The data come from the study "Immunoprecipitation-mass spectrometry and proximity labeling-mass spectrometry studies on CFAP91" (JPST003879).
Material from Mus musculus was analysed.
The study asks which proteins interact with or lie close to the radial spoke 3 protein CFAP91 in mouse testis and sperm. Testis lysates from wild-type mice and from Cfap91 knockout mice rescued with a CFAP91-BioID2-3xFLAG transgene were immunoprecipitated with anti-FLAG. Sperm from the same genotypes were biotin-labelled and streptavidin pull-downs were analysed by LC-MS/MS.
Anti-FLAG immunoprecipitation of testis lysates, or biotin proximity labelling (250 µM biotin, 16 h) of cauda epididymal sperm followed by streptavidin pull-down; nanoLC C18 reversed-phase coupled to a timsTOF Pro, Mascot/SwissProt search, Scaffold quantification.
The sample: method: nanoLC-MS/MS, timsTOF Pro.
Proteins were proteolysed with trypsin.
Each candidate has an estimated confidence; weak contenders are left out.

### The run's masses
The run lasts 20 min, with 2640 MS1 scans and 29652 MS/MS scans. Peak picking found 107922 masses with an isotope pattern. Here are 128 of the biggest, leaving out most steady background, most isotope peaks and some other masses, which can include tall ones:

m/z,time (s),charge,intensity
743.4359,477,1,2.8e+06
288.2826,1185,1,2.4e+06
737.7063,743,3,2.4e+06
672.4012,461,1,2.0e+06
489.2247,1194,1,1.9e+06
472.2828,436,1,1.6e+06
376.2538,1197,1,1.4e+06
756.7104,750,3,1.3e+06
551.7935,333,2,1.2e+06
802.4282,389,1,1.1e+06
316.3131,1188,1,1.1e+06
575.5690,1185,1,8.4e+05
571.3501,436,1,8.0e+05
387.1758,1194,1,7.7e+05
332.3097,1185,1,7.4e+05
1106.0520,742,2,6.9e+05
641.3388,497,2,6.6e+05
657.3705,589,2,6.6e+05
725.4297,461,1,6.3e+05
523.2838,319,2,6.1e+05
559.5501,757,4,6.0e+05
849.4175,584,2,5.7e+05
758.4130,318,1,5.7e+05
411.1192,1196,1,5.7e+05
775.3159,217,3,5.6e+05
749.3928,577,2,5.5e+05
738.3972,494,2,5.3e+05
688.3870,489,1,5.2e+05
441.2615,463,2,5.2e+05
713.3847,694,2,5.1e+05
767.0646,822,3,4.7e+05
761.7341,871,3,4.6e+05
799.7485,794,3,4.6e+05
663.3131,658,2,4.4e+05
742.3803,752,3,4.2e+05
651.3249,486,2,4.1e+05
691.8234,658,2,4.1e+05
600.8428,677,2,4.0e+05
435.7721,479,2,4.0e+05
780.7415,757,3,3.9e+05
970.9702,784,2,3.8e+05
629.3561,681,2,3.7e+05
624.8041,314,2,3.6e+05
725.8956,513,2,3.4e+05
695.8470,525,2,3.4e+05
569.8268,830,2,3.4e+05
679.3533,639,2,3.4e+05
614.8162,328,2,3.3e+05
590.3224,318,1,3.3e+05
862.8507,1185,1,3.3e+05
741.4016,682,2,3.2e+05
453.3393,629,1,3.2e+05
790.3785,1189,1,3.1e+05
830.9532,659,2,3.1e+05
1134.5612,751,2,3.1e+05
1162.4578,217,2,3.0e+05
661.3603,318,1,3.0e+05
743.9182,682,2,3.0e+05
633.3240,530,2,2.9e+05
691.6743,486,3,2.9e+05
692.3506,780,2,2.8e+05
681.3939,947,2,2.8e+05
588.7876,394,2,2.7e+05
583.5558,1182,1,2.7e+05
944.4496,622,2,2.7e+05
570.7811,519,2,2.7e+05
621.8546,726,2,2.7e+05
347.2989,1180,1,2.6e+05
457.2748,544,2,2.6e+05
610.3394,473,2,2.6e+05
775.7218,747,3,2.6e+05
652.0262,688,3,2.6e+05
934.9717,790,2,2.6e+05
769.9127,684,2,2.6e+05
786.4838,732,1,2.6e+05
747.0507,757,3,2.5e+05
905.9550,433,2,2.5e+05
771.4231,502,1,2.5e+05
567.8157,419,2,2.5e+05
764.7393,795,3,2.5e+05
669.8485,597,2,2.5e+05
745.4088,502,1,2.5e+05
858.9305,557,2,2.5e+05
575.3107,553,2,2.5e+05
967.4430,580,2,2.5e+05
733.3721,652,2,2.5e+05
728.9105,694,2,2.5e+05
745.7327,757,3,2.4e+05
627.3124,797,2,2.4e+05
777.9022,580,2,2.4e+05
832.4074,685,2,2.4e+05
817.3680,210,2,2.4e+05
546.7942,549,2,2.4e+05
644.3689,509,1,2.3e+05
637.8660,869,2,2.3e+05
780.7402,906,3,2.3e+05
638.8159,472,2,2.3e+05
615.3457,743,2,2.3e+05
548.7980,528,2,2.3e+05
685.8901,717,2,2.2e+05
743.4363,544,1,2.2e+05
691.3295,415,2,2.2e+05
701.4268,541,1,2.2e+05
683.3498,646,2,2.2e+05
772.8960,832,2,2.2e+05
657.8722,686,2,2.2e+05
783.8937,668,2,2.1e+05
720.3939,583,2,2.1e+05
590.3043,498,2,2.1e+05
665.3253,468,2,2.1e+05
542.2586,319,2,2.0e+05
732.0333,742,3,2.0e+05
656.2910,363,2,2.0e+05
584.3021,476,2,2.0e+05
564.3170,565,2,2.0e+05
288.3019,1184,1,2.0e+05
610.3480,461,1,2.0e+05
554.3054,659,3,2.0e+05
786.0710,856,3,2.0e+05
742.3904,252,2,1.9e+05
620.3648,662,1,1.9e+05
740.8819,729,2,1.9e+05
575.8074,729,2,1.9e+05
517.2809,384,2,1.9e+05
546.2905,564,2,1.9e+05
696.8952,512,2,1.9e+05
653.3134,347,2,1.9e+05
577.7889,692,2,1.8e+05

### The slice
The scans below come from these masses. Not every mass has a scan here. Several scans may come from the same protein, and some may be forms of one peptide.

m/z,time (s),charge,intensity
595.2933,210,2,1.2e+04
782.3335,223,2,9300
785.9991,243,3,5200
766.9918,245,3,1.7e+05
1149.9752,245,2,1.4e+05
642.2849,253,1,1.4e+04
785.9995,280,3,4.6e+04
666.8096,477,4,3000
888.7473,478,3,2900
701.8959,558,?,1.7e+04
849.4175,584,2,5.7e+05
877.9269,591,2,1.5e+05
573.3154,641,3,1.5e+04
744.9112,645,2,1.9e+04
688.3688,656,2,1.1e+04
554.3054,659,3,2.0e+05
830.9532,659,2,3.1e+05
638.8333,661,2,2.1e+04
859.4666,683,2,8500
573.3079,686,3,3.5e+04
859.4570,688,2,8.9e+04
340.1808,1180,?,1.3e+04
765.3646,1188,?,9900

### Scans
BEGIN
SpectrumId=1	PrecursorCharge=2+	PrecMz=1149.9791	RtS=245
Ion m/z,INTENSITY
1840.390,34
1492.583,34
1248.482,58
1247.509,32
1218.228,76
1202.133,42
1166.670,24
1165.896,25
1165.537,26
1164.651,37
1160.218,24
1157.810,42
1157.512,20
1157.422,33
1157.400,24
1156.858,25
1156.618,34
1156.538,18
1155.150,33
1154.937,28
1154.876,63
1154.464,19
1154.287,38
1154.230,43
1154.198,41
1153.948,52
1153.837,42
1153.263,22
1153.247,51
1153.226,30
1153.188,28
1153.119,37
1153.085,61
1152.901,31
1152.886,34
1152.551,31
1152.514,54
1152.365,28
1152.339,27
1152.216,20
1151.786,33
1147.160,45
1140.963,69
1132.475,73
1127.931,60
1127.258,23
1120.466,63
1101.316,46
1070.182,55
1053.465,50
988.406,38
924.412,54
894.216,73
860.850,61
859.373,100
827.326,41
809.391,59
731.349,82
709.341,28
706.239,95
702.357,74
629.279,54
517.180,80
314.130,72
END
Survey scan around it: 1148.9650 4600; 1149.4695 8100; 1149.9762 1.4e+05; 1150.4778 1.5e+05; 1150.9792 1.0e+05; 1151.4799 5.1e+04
Sequence: SVEREEEEEEEDTETTETK - 90%
Fragment ions: 809.39 is y7 | 859.37 is b7 | 860.85 is b14(2+) | 924.41 is y8 | 988.41 is b8 | 1053.47 is y9 | 1140.96 is p-H2O(2+)

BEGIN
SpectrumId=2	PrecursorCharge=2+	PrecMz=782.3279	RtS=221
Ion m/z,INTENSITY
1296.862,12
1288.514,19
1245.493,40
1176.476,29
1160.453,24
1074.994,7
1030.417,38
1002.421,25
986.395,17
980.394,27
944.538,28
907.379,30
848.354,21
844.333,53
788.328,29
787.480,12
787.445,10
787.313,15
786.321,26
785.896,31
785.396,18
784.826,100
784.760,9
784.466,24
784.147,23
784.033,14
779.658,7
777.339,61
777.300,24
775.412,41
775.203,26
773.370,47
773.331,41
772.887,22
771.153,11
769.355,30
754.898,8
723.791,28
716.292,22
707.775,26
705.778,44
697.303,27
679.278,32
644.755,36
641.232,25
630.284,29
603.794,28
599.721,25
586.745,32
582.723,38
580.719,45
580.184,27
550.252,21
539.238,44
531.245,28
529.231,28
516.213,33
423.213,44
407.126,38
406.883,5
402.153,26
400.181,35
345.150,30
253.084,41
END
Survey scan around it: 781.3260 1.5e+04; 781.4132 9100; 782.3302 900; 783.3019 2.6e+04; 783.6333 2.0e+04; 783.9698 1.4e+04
Sequence: no reliable match

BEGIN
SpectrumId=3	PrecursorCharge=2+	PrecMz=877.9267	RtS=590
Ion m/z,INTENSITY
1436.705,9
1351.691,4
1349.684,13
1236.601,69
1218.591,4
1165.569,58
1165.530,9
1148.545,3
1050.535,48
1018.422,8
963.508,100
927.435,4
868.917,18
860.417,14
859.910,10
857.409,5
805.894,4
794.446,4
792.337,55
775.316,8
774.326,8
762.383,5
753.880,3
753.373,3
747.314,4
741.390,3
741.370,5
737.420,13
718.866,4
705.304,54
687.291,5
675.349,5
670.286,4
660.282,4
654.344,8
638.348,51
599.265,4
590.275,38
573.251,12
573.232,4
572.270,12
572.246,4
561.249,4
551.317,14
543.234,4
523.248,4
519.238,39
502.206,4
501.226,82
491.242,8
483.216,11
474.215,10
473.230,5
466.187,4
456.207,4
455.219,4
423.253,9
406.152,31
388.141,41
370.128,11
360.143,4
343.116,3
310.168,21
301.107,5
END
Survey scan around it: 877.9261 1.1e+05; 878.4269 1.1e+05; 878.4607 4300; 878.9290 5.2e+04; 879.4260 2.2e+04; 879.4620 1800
Sequence: [+57.0215]-SSSSLADSPEVSQIYK - 90%
Fragment ions: 301.11 is b3-H2O | 388.14 is b4-H2O | 406.15 is b4 | 423.25 is y3 | 491.24 is a5 | 501.23 is b5-H2O | 519.24 is b5 | 551.32 is y4 | 572.27 is b6-H2O | 590.28 is b6 | 638.35 is y5 | 654.34 is PEVSQI internal | 675.35 is y12(2+) | 687.29 is b7-H2O | 705.30 is b7 | 718.87 is y13(2+) | 737.42 is y6 | 753.37 is y14-H2O(2+) | 753.88 is y14-NH3(2+) | 762.38 is y14(2+) | 774.33 is b8-H2O | 792.34 is b8 | 805.89 is y15(2+) | 868.92 is p-H2O(2+) | 963.51 is y8 | 1018.42 is b10 | 1050.54 is y9 | 1148.55 is y10-NH3 | 1165.57 is y10 | 1218.59 is y11-H2O | 1236.60 is y11 | 1349.68 is y12 | 1436.71 is y13

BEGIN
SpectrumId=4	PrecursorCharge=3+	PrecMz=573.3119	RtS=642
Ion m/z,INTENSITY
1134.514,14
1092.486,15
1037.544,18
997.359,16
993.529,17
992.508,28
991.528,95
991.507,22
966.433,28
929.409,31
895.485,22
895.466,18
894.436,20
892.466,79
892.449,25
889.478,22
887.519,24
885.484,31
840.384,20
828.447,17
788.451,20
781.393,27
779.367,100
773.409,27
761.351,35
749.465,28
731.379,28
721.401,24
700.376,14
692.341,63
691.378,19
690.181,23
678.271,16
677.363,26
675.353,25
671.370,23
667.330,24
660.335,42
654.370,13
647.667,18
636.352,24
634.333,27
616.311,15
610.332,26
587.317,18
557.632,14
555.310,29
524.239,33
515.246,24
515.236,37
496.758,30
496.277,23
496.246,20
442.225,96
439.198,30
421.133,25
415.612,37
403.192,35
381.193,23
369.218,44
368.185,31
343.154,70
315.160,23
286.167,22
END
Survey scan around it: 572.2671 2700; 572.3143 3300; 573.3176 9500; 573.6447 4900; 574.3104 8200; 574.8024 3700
Sequence: TALVDNIVISH[+57.0215]EPPR - 30% / TALVDNIVISHE[+57.0215]PPR - 10% / something else - 60%
Fragment ions (best match): 369.22 is y3 | 381.19 is y6-H2O(2+) | 442.23 is LVDN internal | 496.28 is y8(2+) | 524.24 is ISH[+57.0215]E internal | 667.33 is y11(2+) | 675.35 is b12(2+) | 692.34 is y5 | 761.35 is y6-H2O | 773.41 is y13(2+) | 779.37 is y6 | 892.47 is y7 | 991.53 is y8

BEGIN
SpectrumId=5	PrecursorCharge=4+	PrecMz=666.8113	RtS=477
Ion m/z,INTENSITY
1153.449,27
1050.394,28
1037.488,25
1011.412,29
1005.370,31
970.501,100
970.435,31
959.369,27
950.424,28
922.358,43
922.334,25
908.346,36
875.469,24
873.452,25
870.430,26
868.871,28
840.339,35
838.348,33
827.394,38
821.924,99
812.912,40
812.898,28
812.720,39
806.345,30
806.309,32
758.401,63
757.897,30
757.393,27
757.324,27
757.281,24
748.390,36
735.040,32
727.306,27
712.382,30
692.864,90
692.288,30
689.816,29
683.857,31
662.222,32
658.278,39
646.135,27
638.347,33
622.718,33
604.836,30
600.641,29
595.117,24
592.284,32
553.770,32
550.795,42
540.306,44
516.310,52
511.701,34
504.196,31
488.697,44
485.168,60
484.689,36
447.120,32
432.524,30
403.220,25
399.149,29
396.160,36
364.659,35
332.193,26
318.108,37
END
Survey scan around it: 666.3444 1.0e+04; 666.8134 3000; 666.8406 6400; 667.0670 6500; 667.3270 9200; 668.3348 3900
Sequence: DNSM[+15.9949]KVDDTEEASQKPEDILAQGK - 90%
Fragment ions: 332.19 is y3 | 403.22 is y4 | 447.12 is b4-NH3 | 511.70 is b9(2+) | 516.31 is y5 | 604.84 is y11-H2O(2+) | 683.86 is y13-H2O(2+) | 692.86 is y13(2+) | 748.39 is y14-H2O(2+) | 757.39 is y14(2+) | 757.90 is y14(2+)+i | 806.35 is b7 | 812.91 is y15-H2O(2+) | 821.92 is y15(2+) | 873.45 is y8 | 970.50 is y9 | 1005.37 is b9-NH3

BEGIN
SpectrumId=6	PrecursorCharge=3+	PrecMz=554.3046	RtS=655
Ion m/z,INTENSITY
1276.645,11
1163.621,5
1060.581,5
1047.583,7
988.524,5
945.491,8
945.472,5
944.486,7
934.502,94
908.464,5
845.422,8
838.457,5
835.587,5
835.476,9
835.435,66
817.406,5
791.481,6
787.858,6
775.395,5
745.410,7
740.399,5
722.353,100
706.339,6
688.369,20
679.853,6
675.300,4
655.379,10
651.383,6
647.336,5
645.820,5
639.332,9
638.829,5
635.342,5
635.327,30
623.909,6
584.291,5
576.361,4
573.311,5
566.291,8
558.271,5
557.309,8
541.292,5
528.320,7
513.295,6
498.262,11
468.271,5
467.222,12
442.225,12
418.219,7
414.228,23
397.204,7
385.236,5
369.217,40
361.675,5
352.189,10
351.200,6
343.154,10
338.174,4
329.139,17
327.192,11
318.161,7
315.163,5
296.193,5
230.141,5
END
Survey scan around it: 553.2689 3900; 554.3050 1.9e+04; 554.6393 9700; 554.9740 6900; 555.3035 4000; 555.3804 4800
Sequence: TALVDNIVISHEPPR - 99%
Fragment ions: 318.16 is y5(2+) | 352.19 is y3-NH3 | 361.68 is y6(2+) | 369.22 is y3 | 385.24 is b4 | 418.22 is y7(2+) | 442.23 is LVDN internal | 467.22 is ISHE internal | 498.26 is y4 | 573.31 is b11-H2O(2+) | 635.33 is y5 | 638.83 is y11(2+) | 679.85 is y12-NH3(2+) | 688.37 is y12(2+) | 722.35 is y6 | 835.44 is y7 | 934.50 is y8 | 1047.58 is y9 | 1163.62 is b11 | 1276.65 is y11

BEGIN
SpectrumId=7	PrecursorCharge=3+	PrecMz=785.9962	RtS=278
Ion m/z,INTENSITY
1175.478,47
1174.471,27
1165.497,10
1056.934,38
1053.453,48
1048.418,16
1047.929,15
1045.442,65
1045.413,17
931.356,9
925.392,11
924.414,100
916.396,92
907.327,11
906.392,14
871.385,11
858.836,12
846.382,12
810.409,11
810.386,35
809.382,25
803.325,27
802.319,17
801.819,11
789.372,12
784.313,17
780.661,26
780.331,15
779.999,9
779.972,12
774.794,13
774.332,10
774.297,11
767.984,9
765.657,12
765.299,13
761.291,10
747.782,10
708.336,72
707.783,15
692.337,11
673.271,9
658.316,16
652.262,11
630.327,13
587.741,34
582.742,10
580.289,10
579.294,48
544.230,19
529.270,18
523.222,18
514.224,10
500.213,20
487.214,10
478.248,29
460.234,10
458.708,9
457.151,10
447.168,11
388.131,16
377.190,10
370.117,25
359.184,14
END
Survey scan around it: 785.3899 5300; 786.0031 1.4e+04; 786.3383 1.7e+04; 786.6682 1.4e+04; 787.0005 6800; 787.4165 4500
Relative to scan 1, the neutral mass is about 57.02 Da heavier. The peaks in common include scan 1's y7, y8 and y9. Moved by the same mass: that scan's b7 to 916.40, b8 to 1045.44.
Sequence: [+57.0215]-SVEREEEEEEEDTETTETK - 65% / something else - 35%
Fragment ions: 359.18 is y3-H2O | 388.13 is EEE internal | 447.17 is DTET internal | 458.71 is b7(2+) | 460.23 is y4-H2O | 478.25 is y4 | 514.22 is b8-H2O(2+) | 523.22 is b8(2+) | 529.27 is b4 | 544.23 is EREE internal | 579.29 is y5 | 582.74 is y10-H2O(2+) | 587.74 is b9(2+) | 652.26 is b10(2+) | 658.32 is b5 | 707.78 is b11-H2O(2+) | 708.34 is y6 | 765.30 is b12-H2O(2+) | 774.30 is b12(2+) | 774.79 is b12(2+)+i | 780.00 is p-H2O(3+) | 780.33 is p-NH3(3+) | 780.66 is p-NH3(3+)+i | 809.38 is y7 | 906.39 is y8-H2O | 916.40 is b7 | 924.41 is y8 | 931.36 is b15-NH3(2+) | 1045.44 is b8 | 1047.93 is y17-H2O(2+) | 1048.42 is y17-NH3(2+) | 1053.45 is y9 | 1056.93 is y17(2+) | 1174.47 is b9

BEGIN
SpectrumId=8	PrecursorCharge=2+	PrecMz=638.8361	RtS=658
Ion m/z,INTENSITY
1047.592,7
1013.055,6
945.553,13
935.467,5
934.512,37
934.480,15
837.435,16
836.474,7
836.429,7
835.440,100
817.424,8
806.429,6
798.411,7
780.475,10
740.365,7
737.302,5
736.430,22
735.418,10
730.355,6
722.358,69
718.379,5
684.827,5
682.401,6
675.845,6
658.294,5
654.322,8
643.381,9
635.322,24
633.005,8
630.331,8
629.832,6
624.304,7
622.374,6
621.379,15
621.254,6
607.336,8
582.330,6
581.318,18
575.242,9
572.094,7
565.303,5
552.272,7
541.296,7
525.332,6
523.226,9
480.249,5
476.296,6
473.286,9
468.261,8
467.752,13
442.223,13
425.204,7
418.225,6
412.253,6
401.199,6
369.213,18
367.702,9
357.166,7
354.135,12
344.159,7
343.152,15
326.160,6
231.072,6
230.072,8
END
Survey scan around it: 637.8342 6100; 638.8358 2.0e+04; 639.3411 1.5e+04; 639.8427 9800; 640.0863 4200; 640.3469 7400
Relative to scan 6, this peptide measures about 384.23 Da lighter. The two peak together, so the shorter may have broken off the longer in the ion source. Shared peaks include that scan's y5, y6, y7, y7(2+), y8 and y9.
Sequence: DNIVISHEPPR - 99%
Fragment ions: 418.23 is y7(2+) | 425.20 is b4-NH3 | 442.22 is b4 | 467.75 is y8(2+) | 480.25 is y4-H2O | 581.32 is y10(2+) | 629.83 is p-H2O(2+) | 630.33 is p-NH3(2+) | 635.32 is y5 | 722.36 is y6 | 817.42 is y7-H2O | 835.44 is y7 | 934.51 is y8 | 1047.59 is y9

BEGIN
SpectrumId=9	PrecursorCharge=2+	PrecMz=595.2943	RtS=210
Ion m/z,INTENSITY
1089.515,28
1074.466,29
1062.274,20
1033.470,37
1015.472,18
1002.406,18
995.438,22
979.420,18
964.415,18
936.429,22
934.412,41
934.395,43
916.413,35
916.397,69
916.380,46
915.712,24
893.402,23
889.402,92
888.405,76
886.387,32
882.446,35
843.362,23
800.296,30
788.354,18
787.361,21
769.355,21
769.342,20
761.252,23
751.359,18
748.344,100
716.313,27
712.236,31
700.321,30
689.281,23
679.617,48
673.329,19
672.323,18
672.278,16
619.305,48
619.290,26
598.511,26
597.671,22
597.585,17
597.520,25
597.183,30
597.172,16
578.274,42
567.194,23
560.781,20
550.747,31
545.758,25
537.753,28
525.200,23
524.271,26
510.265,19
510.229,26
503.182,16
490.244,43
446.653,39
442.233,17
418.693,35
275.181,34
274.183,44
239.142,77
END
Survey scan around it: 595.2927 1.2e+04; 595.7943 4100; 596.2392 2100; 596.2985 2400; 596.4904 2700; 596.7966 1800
Sequence: VRGEEESEVR - 99%
Fragment ions: 274.18 is y2 | 442.23 is b4 | 545.76 is y9(2+) | 619.31 is y5 | 700.32 is b6 | 748.34 is y6 | 769.34 is b7-H2O | 787.36 is b7 | 888.41 is a8 | 916.40 is b8 | 934.41 is y8 | 1015.47 is b9

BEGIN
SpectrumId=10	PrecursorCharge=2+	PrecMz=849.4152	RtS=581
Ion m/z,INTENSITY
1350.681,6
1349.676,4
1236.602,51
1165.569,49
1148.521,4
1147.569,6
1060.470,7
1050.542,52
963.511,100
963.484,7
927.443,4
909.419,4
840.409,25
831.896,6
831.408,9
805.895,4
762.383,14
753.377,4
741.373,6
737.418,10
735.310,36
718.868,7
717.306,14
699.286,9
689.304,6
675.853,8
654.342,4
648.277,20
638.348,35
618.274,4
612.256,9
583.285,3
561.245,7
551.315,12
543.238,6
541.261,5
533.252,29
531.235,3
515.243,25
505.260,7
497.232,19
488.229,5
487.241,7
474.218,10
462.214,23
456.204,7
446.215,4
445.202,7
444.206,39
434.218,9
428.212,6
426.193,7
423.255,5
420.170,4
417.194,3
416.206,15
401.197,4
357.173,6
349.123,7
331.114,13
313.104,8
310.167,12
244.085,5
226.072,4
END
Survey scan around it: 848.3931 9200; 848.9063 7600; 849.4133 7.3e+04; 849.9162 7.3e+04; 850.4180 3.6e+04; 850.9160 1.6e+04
Relative to scan 3, this peptide measures about 57.02 Da lighter. Recurring here: that scan's y8, y9, y10, y11, y12, y13(2+), y14(2+) and y15(2+). Moved by the same mass: that scan's b5 to 462.21, b6 to 533.25, b7 to 648.28, b8 to 735.31.
Sequence: SSSSLADSPEVSQIYK - 99%
Fragment ions: 423.26 is y3 | 434.22 is a5 | 444.21 is b5-H2O | 462.21 is b5 | 505.26 is a6 | 515.24 is b6-H2O | 533.25 is b6 | 541.26 is PEVSQ internal | 551.32 is y4 | 583.29 is y10(2+) | 638.35 is y5 | 648.28 is b7 | 654.34 is PEVSQI internal | 717.31 is b8-H2O | 718.87 is y13(2+) | 735.31 is b8 | 737.42 is y6 | 753.38 is y14-H2O(2+) | 762.38 is y14(2+) | 805.90 is y15(2+) | 840.41 is p-H2O(2+) | 963.51 is y8 | 1050.54 is y9 | 1060.47 is b11 | 1147.57 is y10-H2O | 1148.52 is y10-NH3 | 1165.57 is y10 | 1236.60 is y11 | 1349.68 is y12 | 1350.68 is y12+i

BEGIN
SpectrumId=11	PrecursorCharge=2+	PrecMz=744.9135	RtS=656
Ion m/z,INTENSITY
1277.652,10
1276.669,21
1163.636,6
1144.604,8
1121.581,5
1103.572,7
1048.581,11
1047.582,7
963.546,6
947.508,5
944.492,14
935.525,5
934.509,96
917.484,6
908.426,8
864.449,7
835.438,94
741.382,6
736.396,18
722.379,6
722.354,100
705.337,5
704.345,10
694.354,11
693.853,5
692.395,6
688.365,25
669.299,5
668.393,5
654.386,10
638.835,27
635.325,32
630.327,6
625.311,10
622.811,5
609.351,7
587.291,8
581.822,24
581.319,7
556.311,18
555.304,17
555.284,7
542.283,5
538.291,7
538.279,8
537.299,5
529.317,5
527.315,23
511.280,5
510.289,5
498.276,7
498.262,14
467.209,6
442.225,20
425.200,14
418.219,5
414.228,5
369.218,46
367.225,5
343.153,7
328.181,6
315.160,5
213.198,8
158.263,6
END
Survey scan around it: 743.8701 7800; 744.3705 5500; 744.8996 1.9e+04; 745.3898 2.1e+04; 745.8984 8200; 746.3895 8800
Compared with scan 6, this peptide measures about 172.08 Da lighter. The peaks in common include scan 6's y6, y7, y7(2+), y8, y9, y11, y11(2+) and y12(2+).
Sequence: LVDNIVISHEPPR - 99%
Fragment ions: 328.18 is b3 | 369.22 is y3 | 414.23 is a4 | 418.22 is y7(2+) | 425.20 is b4-NH3 | 442.23 is b4 | 498.26 is y4 | 527.32 is a5 | 537.30 is b5-H2O | 538.29 is b5-NH3 | 555.30 is b5 | 581.32 is y10(2+) | 630.33 is y11-NH3(2+) | 635.33 is y5 | 638.84 is y11(2+) | 654.39 is b6 | 688.37 is y12(2+) | 704.35 is y6-H2O | 705.34 is y6-NH3 | 722.35 is y6 | 736.40 is p-NH3(2+) | 835.44 is y7 | 917.48 is y8-NH3 | 934.51 is y8 | 1047.58 is y9 | 1103.57 is b10-NH3 | 1144.60 is y10-NH3 | 1276.67 is y11

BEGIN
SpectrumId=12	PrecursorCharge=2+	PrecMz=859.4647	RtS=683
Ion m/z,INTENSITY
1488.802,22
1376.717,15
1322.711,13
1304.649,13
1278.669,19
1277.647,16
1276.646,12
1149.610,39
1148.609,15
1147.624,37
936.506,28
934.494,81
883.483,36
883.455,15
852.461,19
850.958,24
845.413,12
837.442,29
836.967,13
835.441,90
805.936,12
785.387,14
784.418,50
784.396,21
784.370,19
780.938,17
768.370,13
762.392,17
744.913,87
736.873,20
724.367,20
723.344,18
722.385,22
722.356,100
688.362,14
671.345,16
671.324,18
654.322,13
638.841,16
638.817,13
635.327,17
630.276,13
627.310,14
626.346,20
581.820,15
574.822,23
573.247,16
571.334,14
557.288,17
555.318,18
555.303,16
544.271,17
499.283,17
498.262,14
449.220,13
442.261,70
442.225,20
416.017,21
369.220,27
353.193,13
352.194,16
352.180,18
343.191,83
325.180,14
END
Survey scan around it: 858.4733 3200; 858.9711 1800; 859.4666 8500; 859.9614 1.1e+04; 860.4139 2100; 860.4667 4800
Relative to scan 6, the neutral mass is about 57.02 Da heavier. Recurring here: scan 6's y4, y5, y6, y7, y8, y11, y11(2+) and y12(2+). Moved by the same mass: that scan's b4 to 442.26.
Sequence: [+57.0215]-TALVDNIVISHEPPR - 75% / something else - 25%
Fragment ions: 325.18 is b3-H2O | 343.19 is b3 | 352.19 is y3-NH3 | 369.22 is y3 | 442.23 is LVDN internal | 442.26 is b4 | 498.26 is y4 | 557.29 is b5 | 635.33 is y5 | 638.84 is y11(2+) | 654.32 is b6-NH3 | 671.35 is b6 | 688.36 is y12(2+) | 722.36 is y6 | 744.91 is y13(2+) | 784.42 is b7 | 835.44 is y7 | 850.96 is p-NH3(2+) | 883.48 is b8 | 934.49 is y8 | 1276.65 is y11 | 1277.65 is y11+i | 1488.80 is y13

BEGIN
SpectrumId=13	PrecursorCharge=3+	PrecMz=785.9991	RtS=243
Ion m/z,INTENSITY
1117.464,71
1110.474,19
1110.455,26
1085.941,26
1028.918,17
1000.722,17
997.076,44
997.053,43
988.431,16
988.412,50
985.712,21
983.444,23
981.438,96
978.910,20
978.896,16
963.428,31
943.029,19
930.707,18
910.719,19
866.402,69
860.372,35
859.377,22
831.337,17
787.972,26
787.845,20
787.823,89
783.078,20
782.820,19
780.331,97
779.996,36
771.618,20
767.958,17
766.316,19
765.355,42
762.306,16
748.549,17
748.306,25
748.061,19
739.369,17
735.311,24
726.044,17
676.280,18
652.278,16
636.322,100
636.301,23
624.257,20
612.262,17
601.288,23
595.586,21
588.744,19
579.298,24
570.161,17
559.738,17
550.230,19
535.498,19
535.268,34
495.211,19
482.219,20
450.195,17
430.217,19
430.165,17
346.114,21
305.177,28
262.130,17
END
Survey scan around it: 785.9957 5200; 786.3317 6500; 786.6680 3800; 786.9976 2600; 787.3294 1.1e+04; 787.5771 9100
Against scan 1, the neutral mass is about 57.03 Da heavier. Shared peaks include that scan's b7. Shifted by that mass: scan 1's y8 to 981.44, y9 to 1110.47.
Sequence: SVEREEEEEEEDTETTE[+57.0215]TK - 55% / SVEREEEEEEEDTETTETK[+57.0215] - 10% / SVEREEEEEEEDTE[+57.0215]TTETK - 5% / something else - 30%
Fragment ions (best match): 482.22 is y8-H2O(2+) | 535.27 is y4 | 550.23 is b9-H2O(2+) | 601.29 is b5 | 636.32 is y5 | 676.28 is y11-NH3(2+) | 765.36 is y6 | 780.00 is p-H2O(3+) | 780.33 is p-NH3(3+) | 859.38 is b7 | 866.40 is y7 | 963.43 is y8-H2O | 981.44 is y8 | 988.43 is b8 | 1110.47 is y9 | 1117.46 is b9

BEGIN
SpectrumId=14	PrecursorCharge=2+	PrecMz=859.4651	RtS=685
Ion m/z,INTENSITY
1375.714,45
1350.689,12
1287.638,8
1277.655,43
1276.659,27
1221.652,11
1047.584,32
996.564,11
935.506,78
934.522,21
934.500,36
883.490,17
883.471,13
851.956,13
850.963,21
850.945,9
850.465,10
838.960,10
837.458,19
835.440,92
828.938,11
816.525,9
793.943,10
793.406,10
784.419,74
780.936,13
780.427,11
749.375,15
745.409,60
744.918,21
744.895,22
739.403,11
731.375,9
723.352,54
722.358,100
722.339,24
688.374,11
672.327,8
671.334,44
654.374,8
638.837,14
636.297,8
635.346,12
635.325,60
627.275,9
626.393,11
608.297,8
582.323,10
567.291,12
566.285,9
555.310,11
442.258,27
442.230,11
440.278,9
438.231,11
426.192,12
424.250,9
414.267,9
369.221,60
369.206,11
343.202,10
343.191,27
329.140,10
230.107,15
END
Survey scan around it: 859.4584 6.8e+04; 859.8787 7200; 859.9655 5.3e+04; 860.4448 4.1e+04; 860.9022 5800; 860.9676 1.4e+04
Relative to scan 6, this peptide measures about 57.02 Da heavier. Recurring here: that scan's y5, y6, y7, y8, y9, y11, y11(2+) and y12(2+). Moved by the same mass: scan 6's b4 to 442.26.
Sequence: [+57.0215]-TALVDNIVISHEPPR - 75% / something else - 25%
Fragment ions: 343.20 is b3 | 369.22 is y3 | 414.27 is a4 | 424.25 is b4-H2O | 442.23 is LVDN internal | 442.26 is b4 | 635.33 is y5 | 638.84 is y11(2+) | 671.33 is b6 | 688.37 is y12(2+) | 722.36 is y6 | 744.92 is y13(2+) | 780.43 is y14(2+) | 784.42 is b7 | 835.44 is y7 | 850.47 is p-H2O(2+) | 850.95 is p-NH3(2+) | 883.49 is b8 | 934.50 is y8 | 996.56 is b9 | 1047.58 is y9 | 1276.66 is y11 | 1375.71 is y12

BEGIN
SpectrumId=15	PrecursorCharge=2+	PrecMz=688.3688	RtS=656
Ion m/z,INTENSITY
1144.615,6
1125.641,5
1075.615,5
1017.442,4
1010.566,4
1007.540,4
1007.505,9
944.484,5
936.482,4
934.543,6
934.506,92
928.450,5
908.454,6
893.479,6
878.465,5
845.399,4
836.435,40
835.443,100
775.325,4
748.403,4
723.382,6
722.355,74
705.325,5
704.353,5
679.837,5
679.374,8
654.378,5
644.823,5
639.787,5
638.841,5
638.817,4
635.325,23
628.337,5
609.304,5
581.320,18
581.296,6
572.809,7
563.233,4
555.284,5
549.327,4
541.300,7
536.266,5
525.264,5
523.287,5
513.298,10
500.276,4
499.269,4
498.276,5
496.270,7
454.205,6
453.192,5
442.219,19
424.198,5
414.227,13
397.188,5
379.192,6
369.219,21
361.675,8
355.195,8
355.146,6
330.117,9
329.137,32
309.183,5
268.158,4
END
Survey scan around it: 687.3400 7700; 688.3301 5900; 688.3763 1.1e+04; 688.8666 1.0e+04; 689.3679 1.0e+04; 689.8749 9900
Relative to scan 8, the neutral mass is about 99.07 Da heavier. Recurring here: scan 8's y5, y6, y7, y8 and y10(2+). Shifted by that mass: scan 8's b4 to 541.30 (b5 here).
Sequence: VDNIVISHEPPR - 99%
Fragment ions: 369.22 is y3 | 498.28 is y4 | 513.30 is a5 | 523.29 is b5-H2O | 541.30 is b5 | 572.81 is y10-NH3(2+) | 581.32 is y10(2+) | 635.33 is y5 | 638.84 is y11(2+) | 654.38 is b6 | 679.37 is p-H2O(2+) | 704.35 is y6-H2O | 705.33 is y6-NH3 | 722.36 is y6 | 835.44 is y7 | 878.47 is b8 | 934.51 is y8 | 1007.51 is b9 | 1144.62 is y10-NH3

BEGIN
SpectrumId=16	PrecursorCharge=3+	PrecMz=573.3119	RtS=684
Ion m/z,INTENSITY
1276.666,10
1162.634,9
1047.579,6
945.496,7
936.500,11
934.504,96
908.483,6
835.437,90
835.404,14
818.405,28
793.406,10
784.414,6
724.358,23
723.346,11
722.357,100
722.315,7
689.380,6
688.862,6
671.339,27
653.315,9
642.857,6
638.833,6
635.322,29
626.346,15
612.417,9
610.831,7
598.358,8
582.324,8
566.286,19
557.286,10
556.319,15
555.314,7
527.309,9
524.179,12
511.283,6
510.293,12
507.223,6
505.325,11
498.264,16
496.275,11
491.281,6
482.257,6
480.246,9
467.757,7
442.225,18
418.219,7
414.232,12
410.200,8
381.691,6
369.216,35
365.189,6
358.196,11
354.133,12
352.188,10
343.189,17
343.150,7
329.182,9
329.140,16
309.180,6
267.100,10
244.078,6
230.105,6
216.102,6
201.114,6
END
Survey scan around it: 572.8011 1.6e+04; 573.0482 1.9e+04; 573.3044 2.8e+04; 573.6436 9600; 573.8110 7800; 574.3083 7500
Against scan 6, this peptide measures about 57.02 Da heavier. The peaks in common include scan 6's y5, y6, y7, y7(2+), y8, y9, y11 and y11(2+).
Sequence: [+57.0215]-TALVDNIVISHEPPR - 70% / something else - 30%
Fragment ions: 369.22 is y3 | 418.22 is y7(2+) | 442.23 is LVDN internal | 467.76 is y8(2+) | 480.25 is y4-H2O | 498.26 is y4 | 557.29 is b5 | 610.83 is b11(2+) | 635.32 is y5 | 638.83 is y11(2+) | 653.32 is b6-H2O | 671.34 is b6 | 722.36 is y6 | 784.41 is b7 | 818.41 is y7-NH3 | 835.44 is y7 | 934.50 is y8 | 1047.58 is y9 | 1276.67 is y11

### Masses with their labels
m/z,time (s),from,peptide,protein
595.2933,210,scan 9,VRGEEESEVR,Cfap251
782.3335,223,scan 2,unassigned,-
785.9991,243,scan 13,SVEREEEEEEEDTETTE[+57.0215]TK (uncertain),"Cfap251, if the peptide is right"
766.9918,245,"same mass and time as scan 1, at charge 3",SVEREEEEEEEDTETTETK,Cfap251
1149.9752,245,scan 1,SVEREEEEEEEDTETTETK,Cfap251
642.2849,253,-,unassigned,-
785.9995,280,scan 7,[+57.0215]-SVEREEEEEEEDTETTETK (uncertain),"Cfap251, if the peptide is right"
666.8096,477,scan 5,DNSM[+15.9949]KVDDTEEASQKPEDILAQGK,Cfap251
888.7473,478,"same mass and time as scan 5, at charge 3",DNSM[+15.9949]KVDDTEEASQKPEDILAQGK,Cfap251
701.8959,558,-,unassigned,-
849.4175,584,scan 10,SSSSLADSPEVSQIYK,Cfap251
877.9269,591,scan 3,[+57.0215]-SSSSLADSPEVSQIYK,Cfap251
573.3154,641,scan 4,TALVDNIVISH[+57.0215]EPPR (only a guess),"Cfap251, if the peptide is right"
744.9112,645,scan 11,LVDNIVISHEPPR,Cfap251
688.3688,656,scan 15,VDNIVISHEPPR,Cfap251
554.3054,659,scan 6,TALVDNIVISHEPPR,Cfap251
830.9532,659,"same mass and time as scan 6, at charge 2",TALVDNIVISHEPPR,Cfap251
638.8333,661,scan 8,DNIVISHEPPR,Cfap251
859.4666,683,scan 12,[+57.0215]-TALVDNIVISHEPPR (uncertain),"Cfap251, if the peptide is right"
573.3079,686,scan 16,[+57.0215]-TALVDNIVISHEPPR (uncertain),"Cfap251, if the peptide is right"
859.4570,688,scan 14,[+57.0215]-TALVDNIVISHEPPR (uncertain),"Cfap251, if the peptide is right"
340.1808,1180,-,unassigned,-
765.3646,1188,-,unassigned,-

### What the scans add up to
- Scans 1, 3, 5, 6, 8, 9, 10, 11 and 15: 8 peptides of Cilia- and flagella-associated protein 251 (Cfap251, E9Q743). These scans cover residues 199-208, 266-284 and 299-353 of its 1299 residues. Scans 4, 7, 12, 13, 14 and 16 may belong here too.